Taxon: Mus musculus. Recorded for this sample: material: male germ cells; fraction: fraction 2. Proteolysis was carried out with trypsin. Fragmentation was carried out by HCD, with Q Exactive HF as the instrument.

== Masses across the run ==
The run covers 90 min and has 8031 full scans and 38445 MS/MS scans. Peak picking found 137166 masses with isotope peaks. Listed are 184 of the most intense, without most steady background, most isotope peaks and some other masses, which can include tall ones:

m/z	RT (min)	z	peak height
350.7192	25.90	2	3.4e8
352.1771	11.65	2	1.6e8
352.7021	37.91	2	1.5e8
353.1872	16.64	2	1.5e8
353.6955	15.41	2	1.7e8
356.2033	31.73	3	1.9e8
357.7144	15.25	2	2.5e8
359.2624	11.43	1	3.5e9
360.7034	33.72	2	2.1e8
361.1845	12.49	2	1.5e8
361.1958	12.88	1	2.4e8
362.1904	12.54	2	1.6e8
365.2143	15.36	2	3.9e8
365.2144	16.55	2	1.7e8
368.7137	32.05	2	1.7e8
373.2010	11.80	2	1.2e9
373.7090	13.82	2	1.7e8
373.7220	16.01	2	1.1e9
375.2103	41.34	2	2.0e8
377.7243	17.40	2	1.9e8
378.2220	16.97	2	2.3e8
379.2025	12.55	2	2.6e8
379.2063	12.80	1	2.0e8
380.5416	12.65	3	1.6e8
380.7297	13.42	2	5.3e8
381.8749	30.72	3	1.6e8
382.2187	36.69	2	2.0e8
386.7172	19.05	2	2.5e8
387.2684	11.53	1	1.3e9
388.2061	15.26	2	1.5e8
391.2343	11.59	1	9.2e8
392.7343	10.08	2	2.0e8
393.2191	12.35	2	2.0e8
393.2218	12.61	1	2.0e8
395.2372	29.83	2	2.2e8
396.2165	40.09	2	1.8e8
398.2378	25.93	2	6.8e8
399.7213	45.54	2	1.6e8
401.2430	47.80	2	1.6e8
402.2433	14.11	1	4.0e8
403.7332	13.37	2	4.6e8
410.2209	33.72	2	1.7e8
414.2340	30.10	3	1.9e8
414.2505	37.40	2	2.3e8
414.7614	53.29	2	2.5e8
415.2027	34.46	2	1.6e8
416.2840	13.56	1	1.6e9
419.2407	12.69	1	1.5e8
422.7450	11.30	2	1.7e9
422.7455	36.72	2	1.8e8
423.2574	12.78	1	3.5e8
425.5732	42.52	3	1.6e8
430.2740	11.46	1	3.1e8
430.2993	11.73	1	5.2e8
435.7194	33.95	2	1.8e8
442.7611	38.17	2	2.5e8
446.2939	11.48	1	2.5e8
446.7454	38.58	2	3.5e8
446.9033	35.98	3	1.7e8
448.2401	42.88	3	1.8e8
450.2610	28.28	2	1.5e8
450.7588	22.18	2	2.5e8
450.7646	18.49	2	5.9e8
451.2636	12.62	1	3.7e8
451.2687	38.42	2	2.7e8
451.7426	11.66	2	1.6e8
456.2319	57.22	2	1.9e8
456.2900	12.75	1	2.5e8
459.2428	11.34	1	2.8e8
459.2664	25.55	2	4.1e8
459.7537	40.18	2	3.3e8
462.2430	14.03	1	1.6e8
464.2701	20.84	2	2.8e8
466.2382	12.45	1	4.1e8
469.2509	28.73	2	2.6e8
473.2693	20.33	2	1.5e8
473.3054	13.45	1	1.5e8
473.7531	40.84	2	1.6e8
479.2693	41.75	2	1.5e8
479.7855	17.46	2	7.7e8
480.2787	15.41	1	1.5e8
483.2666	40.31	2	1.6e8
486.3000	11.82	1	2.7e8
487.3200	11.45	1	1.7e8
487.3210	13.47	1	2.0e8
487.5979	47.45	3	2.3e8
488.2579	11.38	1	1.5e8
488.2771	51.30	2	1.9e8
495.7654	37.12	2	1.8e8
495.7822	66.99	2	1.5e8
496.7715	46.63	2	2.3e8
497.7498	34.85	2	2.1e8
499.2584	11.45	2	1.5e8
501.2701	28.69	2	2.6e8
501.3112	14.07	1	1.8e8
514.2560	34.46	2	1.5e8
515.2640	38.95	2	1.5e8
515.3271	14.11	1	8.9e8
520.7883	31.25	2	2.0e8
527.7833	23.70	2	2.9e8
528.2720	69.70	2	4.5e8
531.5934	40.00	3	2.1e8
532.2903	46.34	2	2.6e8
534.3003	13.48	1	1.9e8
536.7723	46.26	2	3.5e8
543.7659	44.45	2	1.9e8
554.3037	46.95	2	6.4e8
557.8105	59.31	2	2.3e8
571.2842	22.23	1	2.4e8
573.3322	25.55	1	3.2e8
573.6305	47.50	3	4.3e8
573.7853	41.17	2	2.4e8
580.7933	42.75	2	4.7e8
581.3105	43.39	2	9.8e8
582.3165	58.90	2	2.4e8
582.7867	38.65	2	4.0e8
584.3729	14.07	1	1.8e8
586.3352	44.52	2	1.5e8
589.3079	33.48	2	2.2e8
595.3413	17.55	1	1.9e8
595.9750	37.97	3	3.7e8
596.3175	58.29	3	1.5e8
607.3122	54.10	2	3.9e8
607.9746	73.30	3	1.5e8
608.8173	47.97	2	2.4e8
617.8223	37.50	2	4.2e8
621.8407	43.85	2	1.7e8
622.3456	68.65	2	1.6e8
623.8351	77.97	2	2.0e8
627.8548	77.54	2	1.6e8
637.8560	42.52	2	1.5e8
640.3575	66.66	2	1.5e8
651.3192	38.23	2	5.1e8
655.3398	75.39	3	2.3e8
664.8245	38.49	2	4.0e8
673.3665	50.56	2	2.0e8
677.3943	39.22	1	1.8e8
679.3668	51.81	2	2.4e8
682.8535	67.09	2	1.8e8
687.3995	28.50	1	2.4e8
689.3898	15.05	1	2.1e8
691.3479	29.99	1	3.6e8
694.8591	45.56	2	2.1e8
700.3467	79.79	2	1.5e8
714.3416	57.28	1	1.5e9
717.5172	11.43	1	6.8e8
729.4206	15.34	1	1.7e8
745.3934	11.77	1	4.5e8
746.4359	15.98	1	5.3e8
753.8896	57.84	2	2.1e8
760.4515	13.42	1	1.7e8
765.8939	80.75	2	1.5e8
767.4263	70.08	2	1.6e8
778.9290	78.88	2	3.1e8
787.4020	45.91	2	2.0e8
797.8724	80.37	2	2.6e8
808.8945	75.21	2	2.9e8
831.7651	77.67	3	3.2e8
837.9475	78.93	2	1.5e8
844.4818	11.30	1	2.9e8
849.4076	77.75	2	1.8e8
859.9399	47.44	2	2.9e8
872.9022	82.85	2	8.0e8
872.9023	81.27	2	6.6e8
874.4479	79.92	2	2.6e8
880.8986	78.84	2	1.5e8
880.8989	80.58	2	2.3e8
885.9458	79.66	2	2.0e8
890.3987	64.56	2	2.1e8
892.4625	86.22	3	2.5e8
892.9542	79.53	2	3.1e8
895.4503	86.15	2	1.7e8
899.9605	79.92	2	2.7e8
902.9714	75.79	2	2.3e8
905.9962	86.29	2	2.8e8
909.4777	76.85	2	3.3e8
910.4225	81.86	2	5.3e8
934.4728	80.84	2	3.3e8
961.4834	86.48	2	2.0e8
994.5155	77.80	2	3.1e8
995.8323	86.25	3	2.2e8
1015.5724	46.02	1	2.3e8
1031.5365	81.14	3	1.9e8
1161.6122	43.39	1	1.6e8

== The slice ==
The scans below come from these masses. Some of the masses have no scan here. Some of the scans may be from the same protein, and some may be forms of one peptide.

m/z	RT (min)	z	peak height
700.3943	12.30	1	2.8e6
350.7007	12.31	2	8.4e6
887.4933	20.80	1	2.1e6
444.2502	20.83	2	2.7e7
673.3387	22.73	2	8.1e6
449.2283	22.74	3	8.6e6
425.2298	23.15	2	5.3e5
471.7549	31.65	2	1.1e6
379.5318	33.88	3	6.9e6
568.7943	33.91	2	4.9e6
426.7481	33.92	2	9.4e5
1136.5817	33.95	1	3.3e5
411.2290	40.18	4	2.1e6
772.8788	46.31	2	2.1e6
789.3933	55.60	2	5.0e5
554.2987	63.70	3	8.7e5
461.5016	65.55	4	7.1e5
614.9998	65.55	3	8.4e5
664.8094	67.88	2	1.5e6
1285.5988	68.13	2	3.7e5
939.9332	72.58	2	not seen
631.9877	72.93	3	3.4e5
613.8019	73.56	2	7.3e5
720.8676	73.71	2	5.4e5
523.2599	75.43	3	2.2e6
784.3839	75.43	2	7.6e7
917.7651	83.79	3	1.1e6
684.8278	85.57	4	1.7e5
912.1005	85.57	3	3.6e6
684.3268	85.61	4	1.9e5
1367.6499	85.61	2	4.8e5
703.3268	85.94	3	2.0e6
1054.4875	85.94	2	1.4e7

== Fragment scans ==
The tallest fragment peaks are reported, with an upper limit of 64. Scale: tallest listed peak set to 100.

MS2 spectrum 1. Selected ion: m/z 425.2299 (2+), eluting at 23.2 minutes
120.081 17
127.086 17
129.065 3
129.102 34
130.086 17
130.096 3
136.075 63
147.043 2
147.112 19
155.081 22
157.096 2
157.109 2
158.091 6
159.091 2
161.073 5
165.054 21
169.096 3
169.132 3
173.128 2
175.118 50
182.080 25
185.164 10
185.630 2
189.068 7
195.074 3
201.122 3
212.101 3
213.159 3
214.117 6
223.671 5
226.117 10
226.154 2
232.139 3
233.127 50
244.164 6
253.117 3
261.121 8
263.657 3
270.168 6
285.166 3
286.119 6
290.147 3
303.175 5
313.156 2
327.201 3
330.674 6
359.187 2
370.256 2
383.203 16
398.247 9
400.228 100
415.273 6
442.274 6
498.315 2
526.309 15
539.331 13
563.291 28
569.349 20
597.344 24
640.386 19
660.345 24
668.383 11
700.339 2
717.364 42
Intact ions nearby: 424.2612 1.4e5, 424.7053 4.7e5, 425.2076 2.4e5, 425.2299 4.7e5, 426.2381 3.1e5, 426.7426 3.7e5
ID: RQIQAAY [tentative, 40%]
From: Poly [ADP-ribose] polymerase (Parp1, Q921K2), if the peptide is right
Fragment matches: Y immonium 136.075; y1 182.080; y2 253.117; b4^2+ 263.657; b2 285.166; a3 370.256; b3 398.247; a4 498.315; b4 526.309; a5 569.349; b5 597.344; a6 640.386; b6 668.383

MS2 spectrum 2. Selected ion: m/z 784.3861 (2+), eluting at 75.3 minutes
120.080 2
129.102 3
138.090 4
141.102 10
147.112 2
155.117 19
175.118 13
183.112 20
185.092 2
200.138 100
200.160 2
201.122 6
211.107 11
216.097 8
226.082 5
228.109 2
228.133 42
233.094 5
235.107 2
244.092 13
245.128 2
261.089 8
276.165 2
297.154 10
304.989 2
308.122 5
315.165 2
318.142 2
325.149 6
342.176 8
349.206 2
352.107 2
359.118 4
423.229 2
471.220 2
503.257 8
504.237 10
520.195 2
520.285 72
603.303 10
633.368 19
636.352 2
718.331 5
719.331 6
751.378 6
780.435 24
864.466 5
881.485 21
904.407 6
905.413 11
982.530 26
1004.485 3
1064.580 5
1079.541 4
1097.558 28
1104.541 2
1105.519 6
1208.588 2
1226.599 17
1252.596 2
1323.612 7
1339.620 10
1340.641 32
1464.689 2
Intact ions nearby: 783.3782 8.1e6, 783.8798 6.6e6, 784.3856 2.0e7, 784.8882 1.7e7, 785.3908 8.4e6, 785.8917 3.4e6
ID: NLNEDTTFLPFTR [confident, 99%]
From: Thimet oligopeptidase (Thop1, Q8C1A5)
Fragment matches: F immonium 120.080; y1 175.118; a2 200.138; b2-NH3 211.107; int(NE-CO) 216.097; int(NE-H2O) 226.082; b2 228.133; int(NE) 244.092; int(PF) 245.128; y2 276.165; b3-NH3 325.149; b3 342.176; int(NED) 359.118; y3 423.229; b4 471.220; y4-NH3 503.257; y4 520.285; y5 633.368; y6 780.435; y7 881.485; y8 982.530; y9-H2O 1079.541; y9 1097.558; y10-H2O 1208.588; y10 1226.599; y11-NH3 1323.612; y11 1340.641

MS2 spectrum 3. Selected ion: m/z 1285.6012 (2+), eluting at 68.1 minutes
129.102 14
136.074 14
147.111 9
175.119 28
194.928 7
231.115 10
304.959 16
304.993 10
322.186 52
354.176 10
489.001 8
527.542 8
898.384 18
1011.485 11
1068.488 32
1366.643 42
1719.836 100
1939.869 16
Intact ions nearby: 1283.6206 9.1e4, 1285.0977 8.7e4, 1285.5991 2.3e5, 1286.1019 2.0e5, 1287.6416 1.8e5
ID: VMGNDLGYPQQGQLGLSSGETDFR selected as M+1 [fairly confident, 90%]
From: Glucocorticoid receptor (Nr3c1, P06537)
Fragment matches: Y immonium 136.074; y1 175.119; b2 231.115; y2 322.186; int(PQQ) 354.176; y8 898.384; y9 1011.485; y10 1068.488; y13 1366.643; y16 1719.836

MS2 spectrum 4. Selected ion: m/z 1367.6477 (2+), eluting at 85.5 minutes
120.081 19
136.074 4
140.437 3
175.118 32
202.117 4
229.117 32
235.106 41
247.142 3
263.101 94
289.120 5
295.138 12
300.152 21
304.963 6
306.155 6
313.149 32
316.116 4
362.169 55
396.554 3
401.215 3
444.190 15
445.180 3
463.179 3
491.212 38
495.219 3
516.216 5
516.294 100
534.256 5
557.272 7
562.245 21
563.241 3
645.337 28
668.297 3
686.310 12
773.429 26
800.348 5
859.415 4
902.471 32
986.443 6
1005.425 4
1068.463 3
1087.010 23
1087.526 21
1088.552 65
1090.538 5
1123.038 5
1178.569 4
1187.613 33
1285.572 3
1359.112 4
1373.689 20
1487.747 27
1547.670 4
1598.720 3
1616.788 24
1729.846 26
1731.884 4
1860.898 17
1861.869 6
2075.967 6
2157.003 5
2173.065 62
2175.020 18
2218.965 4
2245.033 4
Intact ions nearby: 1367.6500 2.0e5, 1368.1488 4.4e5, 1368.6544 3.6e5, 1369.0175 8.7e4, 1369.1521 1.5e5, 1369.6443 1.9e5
ID: DFVEAPSQMLENWVWEKEPLMR [confident, 99%]
From: Thimet oligopeptidase (Thop1, Q8C1A5)
Fragment matches: F immonium 120.081; y1 175.118; int(VE) 229.117; a2 235.106; int(FV) 247.142; b2 263.101; int(PSQ-H2O) 295.138; int(VEA) 300.152; y2 306.155; int(PSQ) 313.149; b3 362.169; int(PSQM) 444.190; b4 491.212; y4 516.294; a5 534.256; int(PSQML) 557.272; b5 562.245; y5 645.337; int(PSQMLE) 686.310; y6 773.429; y7 902.471; b9 1005.425; y17^2+ 1087.010; y8 1088.552; y19-NH3^2+ 1178.569; y9 1187.613; precursor-NH3^2+ 1359.112; y10 1373.689; y11 1487.747; b13 1547.670; y12 1616.788; y13 1729.846; y14 1860.898; y16 2075.967; y17 2173.065; b18 2218.965

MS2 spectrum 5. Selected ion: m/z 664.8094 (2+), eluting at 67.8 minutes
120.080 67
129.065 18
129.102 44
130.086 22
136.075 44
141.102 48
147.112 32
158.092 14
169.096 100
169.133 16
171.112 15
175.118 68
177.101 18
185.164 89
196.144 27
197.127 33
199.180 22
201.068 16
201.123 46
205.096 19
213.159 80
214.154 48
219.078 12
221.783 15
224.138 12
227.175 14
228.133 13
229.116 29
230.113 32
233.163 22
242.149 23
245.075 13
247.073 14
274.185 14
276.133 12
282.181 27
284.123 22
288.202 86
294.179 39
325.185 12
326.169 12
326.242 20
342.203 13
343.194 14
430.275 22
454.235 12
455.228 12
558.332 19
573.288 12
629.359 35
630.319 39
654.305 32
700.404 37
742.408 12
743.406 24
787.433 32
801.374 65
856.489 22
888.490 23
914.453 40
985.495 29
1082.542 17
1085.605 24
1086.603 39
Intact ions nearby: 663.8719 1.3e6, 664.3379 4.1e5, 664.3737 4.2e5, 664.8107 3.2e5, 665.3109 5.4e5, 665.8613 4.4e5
ID: MDPAIFSTGDFK [confident, 99%]
From: Autophagy-related protein 2 homolog B (Atg2b, Q80XK6)
Fragment matches: F immonium 120.080; y1-H2O 129.102; y1-NH3 130.086; y1 147.112; a2 219.078; b2 247.073; y2 294.179; y6 654.305; y7 801.374; y8 914.453; y9 985.495; y10 1082.542

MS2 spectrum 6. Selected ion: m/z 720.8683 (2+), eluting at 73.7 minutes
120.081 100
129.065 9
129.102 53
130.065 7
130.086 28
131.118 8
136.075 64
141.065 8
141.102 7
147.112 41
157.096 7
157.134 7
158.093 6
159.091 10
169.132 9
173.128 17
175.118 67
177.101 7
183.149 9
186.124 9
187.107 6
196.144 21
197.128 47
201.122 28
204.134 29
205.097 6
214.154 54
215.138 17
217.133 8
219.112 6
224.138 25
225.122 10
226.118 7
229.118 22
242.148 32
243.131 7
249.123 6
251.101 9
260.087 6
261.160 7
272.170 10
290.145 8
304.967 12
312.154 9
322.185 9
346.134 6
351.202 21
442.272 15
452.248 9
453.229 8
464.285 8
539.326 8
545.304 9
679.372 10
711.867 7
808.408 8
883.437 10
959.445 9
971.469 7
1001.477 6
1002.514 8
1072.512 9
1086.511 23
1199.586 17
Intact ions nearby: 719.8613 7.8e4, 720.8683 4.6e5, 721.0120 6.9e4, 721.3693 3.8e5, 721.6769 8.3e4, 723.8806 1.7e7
ID: QLIDYESQLFGK [confident, 99%]
From: Dual specificity protein phosphatase 14 (Dusp14, Q9JLY7)
Fragment matches: F immonium 120.081; y1-H2O 129.102; y1-NH3 130.086; Y immonium 136.075; y1 147.112; int(FG-CO) 177.101; y2-H2O 186.124; y2-NH3 187.107; int(ID-CO) 201.122; y2 204.134; int(FG) 205.097; a2 214.154; b2-H2O 224.138; b2-NH3 225.122; int(ID) 229.118; b2 242.148; int(LF) 261.160; y3 351.202; b4-H2O 452.248; b4-NH3 453.229; y4 464.285; y6 679.372; precursor-H2O^2+ 711.867; y7 808.408; b8-H2O 959.445; y8 971.469; b9-H2O 1072.512; y9 1086.511; y10 1199.586

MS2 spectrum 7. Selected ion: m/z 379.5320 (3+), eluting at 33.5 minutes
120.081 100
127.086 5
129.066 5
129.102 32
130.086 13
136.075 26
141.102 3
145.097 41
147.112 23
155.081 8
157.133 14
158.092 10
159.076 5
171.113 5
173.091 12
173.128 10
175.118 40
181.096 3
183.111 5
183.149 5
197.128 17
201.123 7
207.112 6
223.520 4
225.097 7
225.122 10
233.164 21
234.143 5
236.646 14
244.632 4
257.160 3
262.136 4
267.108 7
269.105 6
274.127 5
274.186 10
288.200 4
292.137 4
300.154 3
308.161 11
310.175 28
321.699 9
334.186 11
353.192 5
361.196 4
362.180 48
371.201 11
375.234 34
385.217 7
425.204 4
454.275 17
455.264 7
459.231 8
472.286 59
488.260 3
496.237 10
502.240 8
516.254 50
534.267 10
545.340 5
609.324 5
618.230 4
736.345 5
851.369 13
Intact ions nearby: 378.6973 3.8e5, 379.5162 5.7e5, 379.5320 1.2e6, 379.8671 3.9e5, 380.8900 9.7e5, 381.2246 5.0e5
ID: ELHPGMPTVR [confident, 99%]
From: HEAT repeat-containing protein 1 (Heatr1, G3X9B1)
Fragment matches: y1-NH3 158.092; y1 175.118; b2-H2O 225.122; y4^2+ 236.646; y2-NH3 257.160; y2 274.186; int(HPG) 292.137; b3-H2O 362.180; y3 375.234; y4-H2O 454.275; y4-NH3 455.264; b4-H2O 459.231; y4 472.286; b5-H2O 516.254; b5 534.267

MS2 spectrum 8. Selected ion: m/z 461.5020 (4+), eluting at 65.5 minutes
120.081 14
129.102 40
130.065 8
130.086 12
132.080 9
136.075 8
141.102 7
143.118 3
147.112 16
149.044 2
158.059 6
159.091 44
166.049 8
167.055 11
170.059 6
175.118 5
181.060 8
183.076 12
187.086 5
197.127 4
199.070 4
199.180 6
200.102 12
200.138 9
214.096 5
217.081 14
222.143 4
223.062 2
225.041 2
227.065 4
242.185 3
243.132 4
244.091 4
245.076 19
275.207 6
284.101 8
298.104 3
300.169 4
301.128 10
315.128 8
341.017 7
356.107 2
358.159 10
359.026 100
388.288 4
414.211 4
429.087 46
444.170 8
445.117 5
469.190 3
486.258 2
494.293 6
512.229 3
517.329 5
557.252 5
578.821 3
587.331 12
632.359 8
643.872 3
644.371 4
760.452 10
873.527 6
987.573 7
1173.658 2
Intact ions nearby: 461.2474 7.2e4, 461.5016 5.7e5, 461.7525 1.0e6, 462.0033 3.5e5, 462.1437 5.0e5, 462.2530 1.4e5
ID: AQN(deam)ELIWNIKDELKK [confident, 99%]
From: Poly [ADP-ribose] polymerase (Parp1, Q921K2)
Fragment matches: y1-H2O 129.102; y1-NH3 130.086; y1 147.112; W immonium 159.091; b2-NH3 183.076; b2 200.102; y2 275.207; b3-NH3 298.104; b3 315.128; int(N(deam)EL) 358.159; y3 388.288; int(IWN) 414.211; b4 444.170; y8^2+ 494.293; y4 517.329; b5 557.252; y9-NH3^2+ 578.821; y9^2+ 587.331; y5 632.359; y10^2+ 643.872; y10^2+ isotope 644.371; y6 760.452; y7 873.527; y8 987.573; y9 1173.658

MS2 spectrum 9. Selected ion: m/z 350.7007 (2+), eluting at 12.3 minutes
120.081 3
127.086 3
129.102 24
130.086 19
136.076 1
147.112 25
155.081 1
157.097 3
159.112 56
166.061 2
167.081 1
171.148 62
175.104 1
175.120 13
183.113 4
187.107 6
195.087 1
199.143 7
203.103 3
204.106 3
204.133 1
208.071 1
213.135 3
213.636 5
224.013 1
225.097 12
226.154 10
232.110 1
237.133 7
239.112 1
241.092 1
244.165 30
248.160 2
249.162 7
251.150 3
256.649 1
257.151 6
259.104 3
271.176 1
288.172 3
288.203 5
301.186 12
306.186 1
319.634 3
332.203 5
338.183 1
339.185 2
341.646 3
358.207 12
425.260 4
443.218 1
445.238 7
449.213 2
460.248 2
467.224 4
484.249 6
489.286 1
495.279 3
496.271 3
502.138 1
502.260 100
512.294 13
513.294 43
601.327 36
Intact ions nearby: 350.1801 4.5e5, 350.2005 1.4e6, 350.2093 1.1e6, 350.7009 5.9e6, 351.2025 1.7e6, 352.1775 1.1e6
ID: VVGSGGPK [confident, 99%]
From: HEAT repeat-containing protein 1 (Heatr1, G3X9B1)
Fragment matches: int(GP-CO) 127.086; y1-H2O 129.102; y1-NH3 130.086; y1 147.112; int(GP) 155.081; int(VG) 157.097; a2 171.148; b2 199.143; y2-H2O 226.154; y2 244.165; int(GSGG) 259.104; y3 301.186; y4 358.207; y5 445.238; y6-H2O 484.249; y6 502.260; y7 601.327

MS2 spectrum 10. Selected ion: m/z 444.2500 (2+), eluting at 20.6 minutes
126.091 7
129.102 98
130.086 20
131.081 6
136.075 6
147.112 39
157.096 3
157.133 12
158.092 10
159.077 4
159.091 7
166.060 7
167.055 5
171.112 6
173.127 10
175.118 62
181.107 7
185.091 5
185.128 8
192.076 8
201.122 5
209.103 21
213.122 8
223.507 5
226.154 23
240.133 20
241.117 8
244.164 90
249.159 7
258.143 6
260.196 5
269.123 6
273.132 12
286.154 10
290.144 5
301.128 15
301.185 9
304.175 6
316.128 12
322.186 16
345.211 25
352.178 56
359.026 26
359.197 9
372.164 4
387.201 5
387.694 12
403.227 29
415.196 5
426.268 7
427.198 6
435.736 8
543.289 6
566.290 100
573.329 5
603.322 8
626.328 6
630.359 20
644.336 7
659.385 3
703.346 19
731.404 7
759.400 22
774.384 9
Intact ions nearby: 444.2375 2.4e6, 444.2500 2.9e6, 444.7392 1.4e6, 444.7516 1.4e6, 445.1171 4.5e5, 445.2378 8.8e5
ID: KEWVTPK [confident, 99%]
From: Poly [ADP-ribose] polymerase (Parp1, Q921K2)
Fragment matches: y1-H2O 129.102; y1-NH3 130.086; y1 147.112; W immonium 159.091; y2-H2O 226.154; b2-H2O 240.133; b2-NH3 241.117; y2 244.164; b2 258.143; y3 345.211; int(WVT) 387.201; int(EWV) 415.196; y4-H2O 426.268; b3-NH3 427.198; precursor-NH3^2+ 435.736; b4 543.289; b5-H2O 626.328; y5 630.359; b5 644.336; y6 759.400
Probably co-isolated: LAHYIDR, 2+, precursor 444.24. Ions: y1 175.118; b2 185.128; y2 290.144; b3 322.186; y3 403.227; y4 566.290; y5 703.346; y6 774.384

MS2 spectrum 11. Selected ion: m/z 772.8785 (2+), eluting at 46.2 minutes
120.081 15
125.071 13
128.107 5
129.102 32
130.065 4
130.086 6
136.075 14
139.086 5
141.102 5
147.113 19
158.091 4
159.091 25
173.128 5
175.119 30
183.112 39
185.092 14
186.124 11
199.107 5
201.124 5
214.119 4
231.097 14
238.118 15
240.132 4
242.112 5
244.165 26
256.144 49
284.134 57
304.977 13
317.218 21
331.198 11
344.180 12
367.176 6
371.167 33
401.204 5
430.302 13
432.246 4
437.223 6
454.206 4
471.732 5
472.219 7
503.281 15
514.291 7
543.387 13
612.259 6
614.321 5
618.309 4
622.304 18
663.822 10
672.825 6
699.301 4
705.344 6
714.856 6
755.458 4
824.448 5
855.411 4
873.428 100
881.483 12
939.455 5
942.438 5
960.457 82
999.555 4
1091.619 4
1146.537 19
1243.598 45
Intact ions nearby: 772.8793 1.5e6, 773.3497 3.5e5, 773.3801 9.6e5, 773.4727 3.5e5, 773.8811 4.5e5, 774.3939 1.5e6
ID: VTTPWSPASDATSPK [confident, 99%]
From: Mitochondrial nucleoid-associated protein 1 (Mtnap1, Q6PIX9)
Fragment matches: y1-H2O 129.102; y1-NH3 130.086; y1 147.113; W immonium 159.091; a2 173.128; b2-H2O 183.112; int(SP) 185.092; int(TP) 199.107; b2 201.124; y2 244.165; y3 331.198; y4 432.246; y9^2+ 437.223; y10-H2O^2+ 471.732; y10-NH3^2+ 472.219; y5 503.281; y6 618.309; y12^2+ 622.304; y13-H2O^2+ 663.822; y13^2+ 672.825; y7 705.344; y9-H2O 855.411; y9 873.428; y10-H2O 942.438; y10 960.457; y11 1146.537; y12 1243.598

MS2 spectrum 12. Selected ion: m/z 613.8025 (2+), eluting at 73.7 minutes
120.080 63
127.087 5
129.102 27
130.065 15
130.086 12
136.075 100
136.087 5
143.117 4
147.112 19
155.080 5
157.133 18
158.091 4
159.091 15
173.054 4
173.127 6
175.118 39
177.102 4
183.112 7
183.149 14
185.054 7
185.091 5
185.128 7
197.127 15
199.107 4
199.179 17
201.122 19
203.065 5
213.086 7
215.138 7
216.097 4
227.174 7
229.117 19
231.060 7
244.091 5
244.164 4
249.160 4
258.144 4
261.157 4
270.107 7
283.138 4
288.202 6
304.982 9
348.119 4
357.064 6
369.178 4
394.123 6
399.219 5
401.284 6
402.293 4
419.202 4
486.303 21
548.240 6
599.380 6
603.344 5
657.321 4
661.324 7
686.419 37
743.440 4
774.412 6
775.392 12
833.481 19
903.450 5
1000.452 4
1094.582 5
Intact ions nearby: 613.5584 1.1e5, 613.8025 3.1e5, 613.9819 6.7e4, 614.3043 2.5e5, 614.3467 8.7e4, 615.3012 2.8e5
ID: DDYFSLPITR [confident, 99%]
From: Autophagy-related protein 2 homolog B (Atg2b, Q80XK6)
Fragment matches: F immonium 120.080; Y immonium 136.075; y1-NH3 158.091; int(SL-CO) 173.127; y1 175.118; int(SL-H2O) 183.112; int(IT-H2O) 197.127; int(SL) 201.122; a2 203.065; int(IT) 215.138; b2 231.060; b3 394.123; y4 486.303; y5 599.380; y6 686.419; y7 833.481

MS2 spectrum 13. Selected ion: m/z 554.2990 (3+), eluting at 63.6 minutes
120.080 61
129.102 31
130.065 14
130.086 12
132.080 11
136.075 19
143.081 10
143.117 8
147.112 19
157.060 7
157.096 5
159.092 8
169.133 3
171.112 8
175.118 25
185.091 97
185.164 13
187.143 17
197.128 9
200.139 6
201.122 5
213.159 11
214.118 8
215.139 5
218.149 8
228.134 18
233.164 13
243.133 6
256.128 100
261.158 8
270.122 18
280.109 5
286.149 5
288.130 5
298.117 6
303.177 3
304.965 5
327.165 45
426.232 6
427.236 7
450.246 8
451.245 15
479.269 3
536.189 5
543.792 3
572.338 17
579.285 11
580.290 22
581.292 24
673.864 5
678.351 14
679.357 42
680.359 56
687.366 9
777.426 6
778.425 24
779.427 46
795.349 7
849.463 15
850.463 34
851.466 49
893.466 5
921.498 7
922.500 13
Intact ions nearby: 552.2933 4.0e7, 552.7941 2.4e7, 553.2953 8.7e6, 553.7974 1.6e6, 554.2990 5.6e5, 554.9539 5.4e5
ID: no reliable match

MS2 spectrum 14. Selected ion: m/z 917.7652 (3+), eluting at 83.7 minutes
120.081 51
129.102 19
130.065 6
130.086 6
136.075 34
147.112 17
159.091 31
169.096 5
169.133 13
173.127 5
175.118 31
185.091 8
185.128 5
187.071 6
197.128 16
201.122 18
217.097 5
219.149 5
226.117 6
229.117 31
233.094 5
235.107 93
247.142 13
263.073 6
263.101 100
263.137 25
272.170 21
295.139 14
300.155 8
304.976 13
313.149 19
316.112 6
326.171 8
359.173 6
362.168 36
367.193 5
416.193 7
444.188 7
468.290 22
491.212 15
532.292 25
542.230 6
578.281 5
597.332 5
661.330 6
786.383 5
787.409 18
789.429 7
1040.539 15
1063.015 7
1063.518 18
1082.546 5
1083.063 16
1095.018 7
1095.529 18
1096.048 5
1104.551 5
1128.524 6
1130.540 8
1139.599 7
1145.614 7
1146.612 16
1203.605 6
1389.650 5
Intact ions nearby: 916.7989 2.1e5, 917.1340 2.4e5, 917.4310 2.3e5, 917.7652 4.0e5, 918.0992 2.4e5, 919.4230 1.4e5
ID: DFVEAPSQMLENWVWEKEPLM(ox)R selected as M+1 [fairly confident, 85%]
From: Thimet oligopeptidase (Thop1, Q8C1A5)
Fragment matches: F immonium 120.081; W immonium 159.091; int(AP) 169.096; y1 175.118; int(PS) 185.091; int(VE-CO) 201.122; int(FV-CO) 219.149; int(VE) 229.117; a2 235.107; int(FV) 247.142; b2 263.101; int(PSQ-H2O) 295.139; int(VEA) 300.155; int(PSQ) 313.149; b3 362.168; int(PSQM) 444.188; y4-CH4SO 468.290; b4 491.212; y4 532.292; y5-CH4SO 597.332; y5 661.330; y6 789.429; y8-CH4SO 1040.539; y17^2+ 1095.018; y17^2+ isotope 1095.529; y8 1104.551; y18^2+ 1130.540; y9 1203.605

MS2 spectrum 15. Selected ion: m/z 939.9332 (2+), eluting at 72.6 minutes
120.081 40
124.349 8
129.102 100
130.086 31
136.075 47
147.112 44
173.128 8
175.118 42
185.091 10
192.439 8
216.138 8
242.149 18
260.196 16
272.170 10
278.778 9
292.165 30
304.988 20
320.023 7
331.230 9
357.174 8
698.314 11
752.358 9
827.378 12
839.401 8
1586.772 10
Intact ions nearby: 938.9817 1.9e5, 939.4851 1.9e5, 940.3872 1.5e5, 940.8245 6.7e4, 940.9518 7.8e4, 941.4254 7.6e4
ID: unassigned

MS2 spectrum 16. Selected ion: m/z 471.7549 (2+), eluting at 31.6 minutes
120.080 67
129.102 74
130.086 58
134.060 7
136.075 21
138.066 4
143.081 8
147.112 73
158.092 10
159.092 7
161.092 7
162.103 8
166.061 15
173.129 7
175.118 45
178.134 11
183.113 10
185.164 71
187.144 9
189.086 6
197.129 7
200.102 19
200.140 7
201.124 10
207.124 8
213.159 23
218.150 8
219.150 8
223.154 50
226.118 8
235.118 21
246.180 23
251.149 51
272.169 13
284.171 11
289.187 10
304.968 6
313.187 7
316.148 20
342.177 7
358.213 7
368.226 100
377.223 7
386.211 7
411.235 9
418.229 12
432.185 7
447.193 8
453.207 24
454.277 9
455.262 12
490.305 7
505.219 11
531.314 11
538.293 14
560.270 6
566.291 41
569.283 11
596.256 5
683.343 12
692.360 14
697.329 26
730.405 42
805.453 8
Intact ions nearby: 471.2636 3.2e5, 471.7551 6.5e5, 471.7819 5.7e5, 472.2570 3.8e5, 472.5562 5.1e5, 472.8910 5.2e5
ID: HLSDIMVK [confident, 99%]
From: Protein FAM91A1 (Fam91a1, Q3UVG3)
Fragment matches: y1-H2O 129.102; y1-NH3 130.086; y1 147.112; a2 223.154; y2 246.180; b2 251.149; int(LSD) 316.148; y3 377.223; b4 453.207; y4 490.305; a5 538.293; b5 566.291; y6 692.360; b6 697.329

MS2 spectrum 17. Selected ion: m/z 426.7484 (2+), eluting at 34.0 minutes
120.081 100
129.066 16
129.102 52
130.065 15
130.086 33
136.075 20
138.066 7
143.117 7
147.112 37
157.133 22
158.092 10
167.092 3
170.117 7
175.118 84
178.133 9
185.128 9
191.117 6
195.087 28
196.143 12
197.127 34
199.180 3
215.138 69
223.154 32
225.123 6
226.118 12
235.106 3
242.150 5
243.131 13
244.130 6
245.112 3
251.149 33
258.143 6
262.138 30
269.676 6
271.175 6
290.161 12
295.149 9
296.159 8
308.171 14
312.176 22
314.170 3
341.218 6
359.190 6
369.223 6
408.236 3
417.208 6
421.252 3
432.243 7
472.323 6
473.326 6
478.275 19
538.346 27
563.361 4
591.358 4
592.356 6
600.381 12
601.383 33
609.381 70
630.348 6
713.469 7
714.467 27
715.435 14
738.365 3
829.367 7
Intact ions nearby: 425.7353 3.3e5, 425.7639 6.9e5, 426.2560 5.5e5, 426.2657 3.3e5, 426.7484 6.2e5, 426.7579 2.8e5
ID: HGLLGIDK [confident, 99%]
From: Autophagy-related protein 2 homolog B (Atg2b, Q80XK6)
Fragment matches: y1-H2O 129.102; y1-NH3 130.086; y1 147.112; a2 167.092; b2 195.087; y2-H2O 244.130; y2-NH3 245.112; y2 262.138; b3-H2O 290.161; b3 308.171; b4 421.252; y4 432.243; b5 478.275; a6 563.361; b6 591.358; y7 715.435

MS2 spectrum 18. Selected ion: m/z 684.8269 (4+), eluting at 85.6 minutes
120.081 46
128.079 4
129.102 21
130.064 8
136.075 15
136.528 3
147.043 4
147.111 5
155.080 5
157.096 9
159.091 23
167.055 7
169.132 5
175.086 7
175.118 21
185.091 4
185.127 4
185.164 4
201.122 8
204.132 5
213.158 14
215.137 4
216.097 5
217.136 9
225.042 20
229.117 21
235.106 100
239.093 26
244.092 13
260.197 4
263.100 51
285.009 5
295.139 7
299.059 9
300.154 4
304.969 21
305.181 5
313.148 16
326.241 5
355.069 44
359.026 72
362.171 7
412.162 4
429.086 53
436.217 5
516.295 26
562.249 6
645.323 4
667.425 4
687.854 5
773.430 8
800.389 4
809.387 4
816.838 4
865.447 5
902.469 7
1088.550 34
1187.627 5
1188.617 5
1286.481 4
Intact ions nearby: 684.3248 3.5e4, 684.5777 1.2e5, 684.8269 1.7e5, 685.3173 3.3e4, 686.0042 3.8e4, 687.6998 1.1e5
ID: DFVEAPSQMLENWVWEKEPLMR selected as M+2 [leaning, 80%] or DFVEAPSQMLEN(deam)WVWEKEPLMR selected as M+1 [doubtful, 5%]
Deamidation and a 13C precursor both add about 1 Da.
From: Thimet oligopeptidase (Thop1, Q8C1A5)
Fragment matches, taking the likeliest candidate: F immonium 120.081; int(PS-CO) 157.096; W immonium 159.091; y1 175.118; int(PS) 185.091; int(VE-CO) 201.122; int(SQ) 216.097; int(VE) 229.117; a2 235.106; int(EN) 244.092; b2 263.100; int(PSQ-H2O) 295.139; int(VEA) 300.154; int(PSQ) 313.148; b3 362.171; y4 516.295; b5 562.249; y6 773.430; y12-NH3^2+ 800.389; y13^2+ 865.447; y7 902.469; y8 1088.550; y9 1187.627

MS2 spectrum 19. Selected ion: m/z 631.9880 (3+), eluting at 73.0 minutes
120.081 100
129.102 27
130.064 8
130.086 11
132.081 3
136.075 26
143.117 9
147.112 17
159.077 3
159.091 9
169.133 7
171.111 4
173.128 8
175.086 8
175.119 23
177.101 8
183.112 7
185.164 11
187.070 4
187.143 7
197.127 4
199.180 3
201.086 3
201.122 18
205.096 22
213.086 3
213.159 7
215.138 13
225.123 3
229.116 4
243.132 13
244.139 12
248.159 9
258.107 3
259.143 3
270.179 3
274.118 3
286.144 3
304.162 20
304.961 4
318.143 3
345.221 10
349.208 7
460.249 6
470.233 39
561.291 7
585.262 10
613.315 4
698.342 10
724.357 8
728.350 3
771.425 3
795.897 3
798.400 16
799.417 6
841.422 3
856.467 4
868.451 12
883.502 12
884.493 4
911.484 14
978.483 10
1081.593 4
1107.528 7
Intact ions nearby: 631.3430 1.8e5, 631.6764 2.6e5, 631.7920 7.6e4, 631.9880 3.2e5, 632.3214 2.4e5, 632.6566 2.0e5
ID: FGVLELQEHLDTYTTK [confident, 99%]
From: FRY like transcription coactivator (Fryl, F8VQ05)
Fragment matches: F immonium 120.081; y1-H2O 129.102; y1-NH3 130.086; Y immonium 136.075; y1 147.112; a2 177.101; b2 205.096; y2 248.159; int(GVL) 270.179; b3 304.162; y3 349.208; y5 613.315; y6 728.350; y13^2+ 795.897; y7 841.422; y8 978.483; y9 1107.528

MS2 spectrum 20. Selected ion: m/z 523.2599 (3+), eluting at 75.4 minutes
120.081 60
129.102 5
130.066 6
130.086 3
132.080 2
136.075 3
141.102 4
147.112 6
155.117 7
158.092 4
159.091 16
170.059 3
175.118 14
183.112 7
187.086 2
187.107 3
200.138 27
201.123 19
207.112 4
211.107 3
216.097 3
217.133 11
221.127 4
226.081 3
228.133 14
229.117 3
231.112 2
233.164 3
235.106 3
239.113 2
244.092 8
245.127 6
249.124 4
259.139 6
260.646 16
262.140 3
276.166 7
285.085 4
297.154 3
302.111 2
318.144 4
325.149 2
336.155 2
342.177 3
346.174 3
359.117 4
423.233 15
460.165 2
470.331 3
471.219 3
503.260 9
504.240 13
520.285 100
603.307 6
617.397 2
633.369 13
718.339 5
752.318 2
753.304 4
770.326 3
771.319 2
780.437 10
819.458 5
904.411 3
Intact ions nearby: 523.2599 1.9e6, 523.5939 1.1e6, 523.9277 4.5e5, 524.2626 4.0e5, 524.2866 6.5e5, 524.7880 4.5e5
The same neutral mass as scan 2, at another charge and at about the same time. Shared peaks include scan 2's b3, b4, y1, y2, y3, y4, y5 and y6.
ID: NLNEDTTFLPFTR [confident, 99%]
From: Thimet oligopeptidase (Thop1, Q8C1A5)
Fragment matches: F immonium 120.081; y1-NH3 158.092; y1 175.118; a2 200.138; b2-NH3 211.107; int(NE-CO) 216.097; int(PF-CO) 217.133; int(TF-CO) 221.127; int(NE-H2O) 226.081; b2 228.133; int(TF-H2O) 231.112; int(NE) 244.092; int(PF) 245.127; int(TF) 249.124; y2-NH3 259.139; y4^2+ 260.646; y2 276.166; b3-NH3 325.149; b3 342.177; int(PFT) 346.174; int(NED) 359.117; y3 423.233; int(NEDT) 460.165; b4 471.219; y4-NH3 503.260; y4 520.285; y5 633.369; b7-H2O 770.326; b7-NH3 771.319; y6 780.437

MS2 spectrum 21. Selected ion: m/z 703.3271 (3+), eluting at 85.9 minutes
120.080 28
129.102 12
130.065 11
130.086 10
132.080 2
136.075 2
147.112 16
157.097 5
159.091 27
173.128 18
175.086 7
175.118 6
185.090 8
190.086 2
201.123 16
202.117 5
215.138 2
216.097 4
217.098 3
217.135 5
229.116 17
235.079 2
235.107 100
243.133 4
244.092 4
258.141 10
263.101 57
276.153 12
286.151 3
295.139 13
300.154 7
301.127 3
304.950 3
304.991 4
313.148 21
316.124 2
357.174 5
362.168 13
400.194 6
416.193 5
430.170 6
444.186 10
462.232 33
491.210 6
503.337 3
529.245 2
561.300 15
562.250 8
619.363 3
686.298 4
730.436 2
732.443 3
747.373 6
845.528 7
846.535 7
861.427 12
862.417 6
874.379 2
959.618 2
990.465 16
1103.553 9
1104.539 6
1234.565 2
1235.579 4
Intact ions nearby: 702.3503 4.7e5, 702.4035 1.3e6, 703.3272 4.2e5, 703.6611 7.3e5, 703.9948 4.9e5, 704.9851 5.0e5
Compared with scan 4, the neutral mass is about 626.32 Da lighter. The peaks in common include scan 4's b2, b3, b4 and b5. Shifted by that mass: scan 4's y6 to 147.112 (y1 here), y7 to 276.153 (y2 here), y8 to 462.232 (y3 here), y9 to 561.300 (y4 here), y10 to 747.373 (y5 here).
ID: DFVEAPSQMLENWVWEK [confident, 99%]
From: Thimet oligopeptidase (Thop1, Q8C1A5)
Fragment matches: F immonium 120.080; y1-H2O 129.102; y1-NH3 130.086; y1 147.112; int(PS-CO) 157.097; W immonium 159.091; int(PS) 185.090; int(VE-CO) 201.123; int(LE-CO) 215.138; int(SQ) 216.097; int(VE) 229.116; a2 235.107; int(LE) 243.133; int(EN) 244.092; y2-H2O 258.141; b2 263.101; y2 276.153; int(WV) 286.151; int(PSQ-H2O) 295.139; int(VEA) 300.154; int(NW) 301.127; int(PSQ) 313.148; int(LEN) 357.174; b3 362.168; int(NWV) 400.194; int(ENW) 430.170; int(PSQM) 444.186; y3 462.232; b4 491.210; y4 561.300; b5 562.250; y5 747.373; y6 861.427; b8 874.379; y7 990.465; y8 1103.553; y9 1234.565

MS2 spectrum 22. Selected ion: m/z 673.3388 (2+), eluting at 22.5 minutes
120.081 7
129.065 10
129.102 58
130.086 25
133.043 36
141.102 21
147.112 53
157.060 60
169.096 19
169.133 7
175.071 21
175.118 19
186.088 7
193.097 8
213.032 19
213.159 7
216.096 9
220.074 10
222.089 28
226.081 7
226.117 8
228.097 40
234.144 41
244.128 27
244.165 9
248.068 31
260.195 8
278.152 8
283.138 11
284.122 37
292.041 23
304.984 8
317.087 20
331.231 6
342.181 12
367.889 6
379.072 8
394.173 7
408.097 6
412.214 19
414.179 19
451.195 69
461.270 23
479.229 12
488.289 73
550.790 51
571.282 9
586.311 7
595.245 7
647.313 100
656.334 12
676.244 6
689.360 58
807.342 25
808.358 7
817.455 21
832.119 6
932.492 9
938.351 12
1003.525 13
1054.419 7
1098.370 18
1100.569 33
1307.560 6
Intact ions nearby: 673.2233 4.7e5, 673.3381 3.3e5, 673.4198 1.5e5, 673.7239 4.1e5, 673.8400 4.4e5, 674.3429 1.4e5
ID: SSAPADKPLSNMK [confident, 99%]
From: Poly [ADP-ribose] polymerase (Parp1, Q921K2)
Fragment matches: y1-H2O 129.102; y1-NH3 130.086; y1 147.112; b2-H2O 157.060; b2 175.071; b3-H2O 228.097; y2 278.152; int(PAD) 284.122; y4 479.229; y10^2+ 550.790; y11^2+ 586.311; y6 689.360; y7 817.455; y8 932.492; y9 1003.525; y10 1100.569

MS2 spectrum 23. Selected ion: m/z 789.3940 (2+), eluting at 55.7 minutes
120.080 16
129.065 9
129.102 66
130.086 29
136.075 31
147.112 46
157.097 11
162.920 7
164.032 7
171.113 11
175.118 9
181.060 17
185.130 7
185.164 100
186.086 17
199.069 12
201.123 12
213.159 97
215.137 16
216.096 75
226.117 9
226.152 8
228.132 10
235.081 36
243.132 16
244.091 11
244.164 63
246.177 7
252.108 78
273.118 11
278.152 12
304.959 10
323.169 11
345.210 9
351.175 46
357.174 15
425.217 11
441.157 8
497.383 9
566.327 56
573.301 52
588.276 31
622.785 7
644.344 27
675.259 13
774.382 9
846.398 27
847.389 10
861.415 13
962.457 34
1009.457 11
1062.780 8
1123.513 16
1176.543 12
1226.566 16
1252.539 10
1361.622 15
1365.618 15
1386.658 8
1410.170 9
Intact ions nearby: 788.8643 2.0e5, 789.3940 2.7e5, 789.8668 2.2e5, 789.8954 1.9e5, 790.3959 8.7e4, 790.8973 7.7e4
ID: LVLENYSDAPMTPK [confident, 99%]
From: Polycomb group protein ASXL1 (Asxl1, P59598)
Fragment matches: y1-H2O 129.102; y1-NH3 130.086; Y immonium 136.075; y1 147.112; a2 185.164; b2 213.159; y2-H2O 226.152; y2 244.164; y3 345.210; int(LEN) 357.174; y5 573.301; y6 644.344; y8 846.398; y9 1009.457; y10 1123.513; y11 1252.539; y12 1365.618

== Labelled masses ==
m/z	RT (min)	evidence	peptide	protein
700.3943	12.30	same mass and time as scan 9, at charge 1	VVGSGGPK	Heatr1
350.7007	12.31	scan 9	VVGSGGPK	Heatr1
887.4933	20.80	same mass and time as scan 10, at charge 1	KEWVTPK	Parp1
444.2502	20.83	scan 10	KEWVTPK	Parp1
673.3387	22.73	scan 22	SSAPADKPLSNMK	Parp1
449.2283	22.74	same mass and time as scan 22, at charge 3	SSAPADKPLSNMK	Parp1
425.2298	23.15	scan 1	RQIQAAY (only a guess)	Parp1, if the peptide is right
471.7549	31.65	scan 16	HLSDIMVK	Fam91a1
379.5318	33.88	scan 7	ELHPGMPTVR	Heatr1
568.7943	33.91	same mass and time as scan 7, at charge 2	ELHPGMPTVR	Heatr1
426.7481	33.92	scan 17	HGLLGIDK	Atg2b
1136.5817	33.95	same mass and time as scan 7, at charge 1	ELHPGMPTVR	Heatr1
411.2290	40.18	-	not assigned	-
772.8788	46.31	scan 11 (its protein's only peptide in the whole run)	VTTPWSPASDATSPK	Mtnap1 (rests on one peptide)
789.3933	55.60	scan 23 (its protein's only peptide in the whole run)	LVLENYSDAPMTPK	Asxl1 (rests on one peptide)
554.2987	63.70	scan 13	not assigned	-
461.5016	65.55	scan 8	AQN(deam)ELIWNIKDELKK	Parp1
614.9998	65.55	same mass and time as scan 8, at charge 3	AQN(deam)ELIWNIKDELKK	Parp1
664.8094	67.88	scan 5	MDPAIFSTGDFK	Atg2b
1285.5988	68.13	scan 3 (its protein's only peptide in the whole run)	VMGNDLGYPQQGQLGLSSGETDFR selected as M+1	Nr3c1 (rests on one peptide)
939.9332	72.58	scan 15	not assigned	-
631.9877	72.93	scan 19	FGVLELQEHLDTYTTK	Fryl
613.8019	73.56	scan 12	DDYFSLPITR	Atg2b
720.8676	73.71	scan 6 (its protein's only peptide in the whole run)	QLIDYESQLFGK	Dusp14 (rests on one peptide)
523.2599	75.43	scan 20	NLNEDTTFLPFTR	Thop1
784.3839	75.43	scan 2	NLNEDTTFLPFTR	Thop1
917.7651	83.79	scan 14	DFVEAPSQMLENWVWEKEPLM(ox)R selected as M+1	Thop1
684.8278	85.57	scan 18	DFVEAPSQMLENWVWEKEPLMR selected as M+2 (uncertain)	Thop1
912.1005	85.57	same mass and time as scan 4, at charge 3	DFVEAPSQMLENWVWEKEPLMR	Thop1
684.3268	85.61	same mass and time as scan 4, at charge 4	DFVEAPSQMLENWVWEKEPLMR	Thop1
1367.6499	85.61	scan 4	DFVEAPSQMLENWVWEKEPLMR	Thop1
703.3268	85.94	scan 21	DFVEAPSQMLENWVWEK	Thop1
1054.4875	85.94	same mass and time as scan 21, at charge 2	DFVEAPSQMLENWVWEK	Thop1

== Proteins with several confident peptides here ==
- Scans 2, 4, 14, 18, 20 and 21: 3 peptides of Thimet oligopeptidase (Thop1, Q8C1A5). These scans cover residues 181-193 and 499-520 of its 687 residues.
- Scans 5, 12 and 17: 3 peptides of Autophagy-related protein 2 homolog B (Atg2b, Q80XK6). These scans cover residues 549-560, 1521-1530 and 1856-1863 of its 2075 residues.
- Scans 7 and 9: 2 peptides of HEAT repeat-containing protein 1 (Heatr1, G3X9B1). These scans cover residues 1094-1103 and 1533-1540 of its 2143 residues.
- Scans 8, 10 and 22: 3 peptides of Poly [ADP-ribose] polymerase (Parp1, Q921K2). These scans cover residues 241-255, 332-338 and 383-395 of its 1014 residues. Scan 1 may belong here too.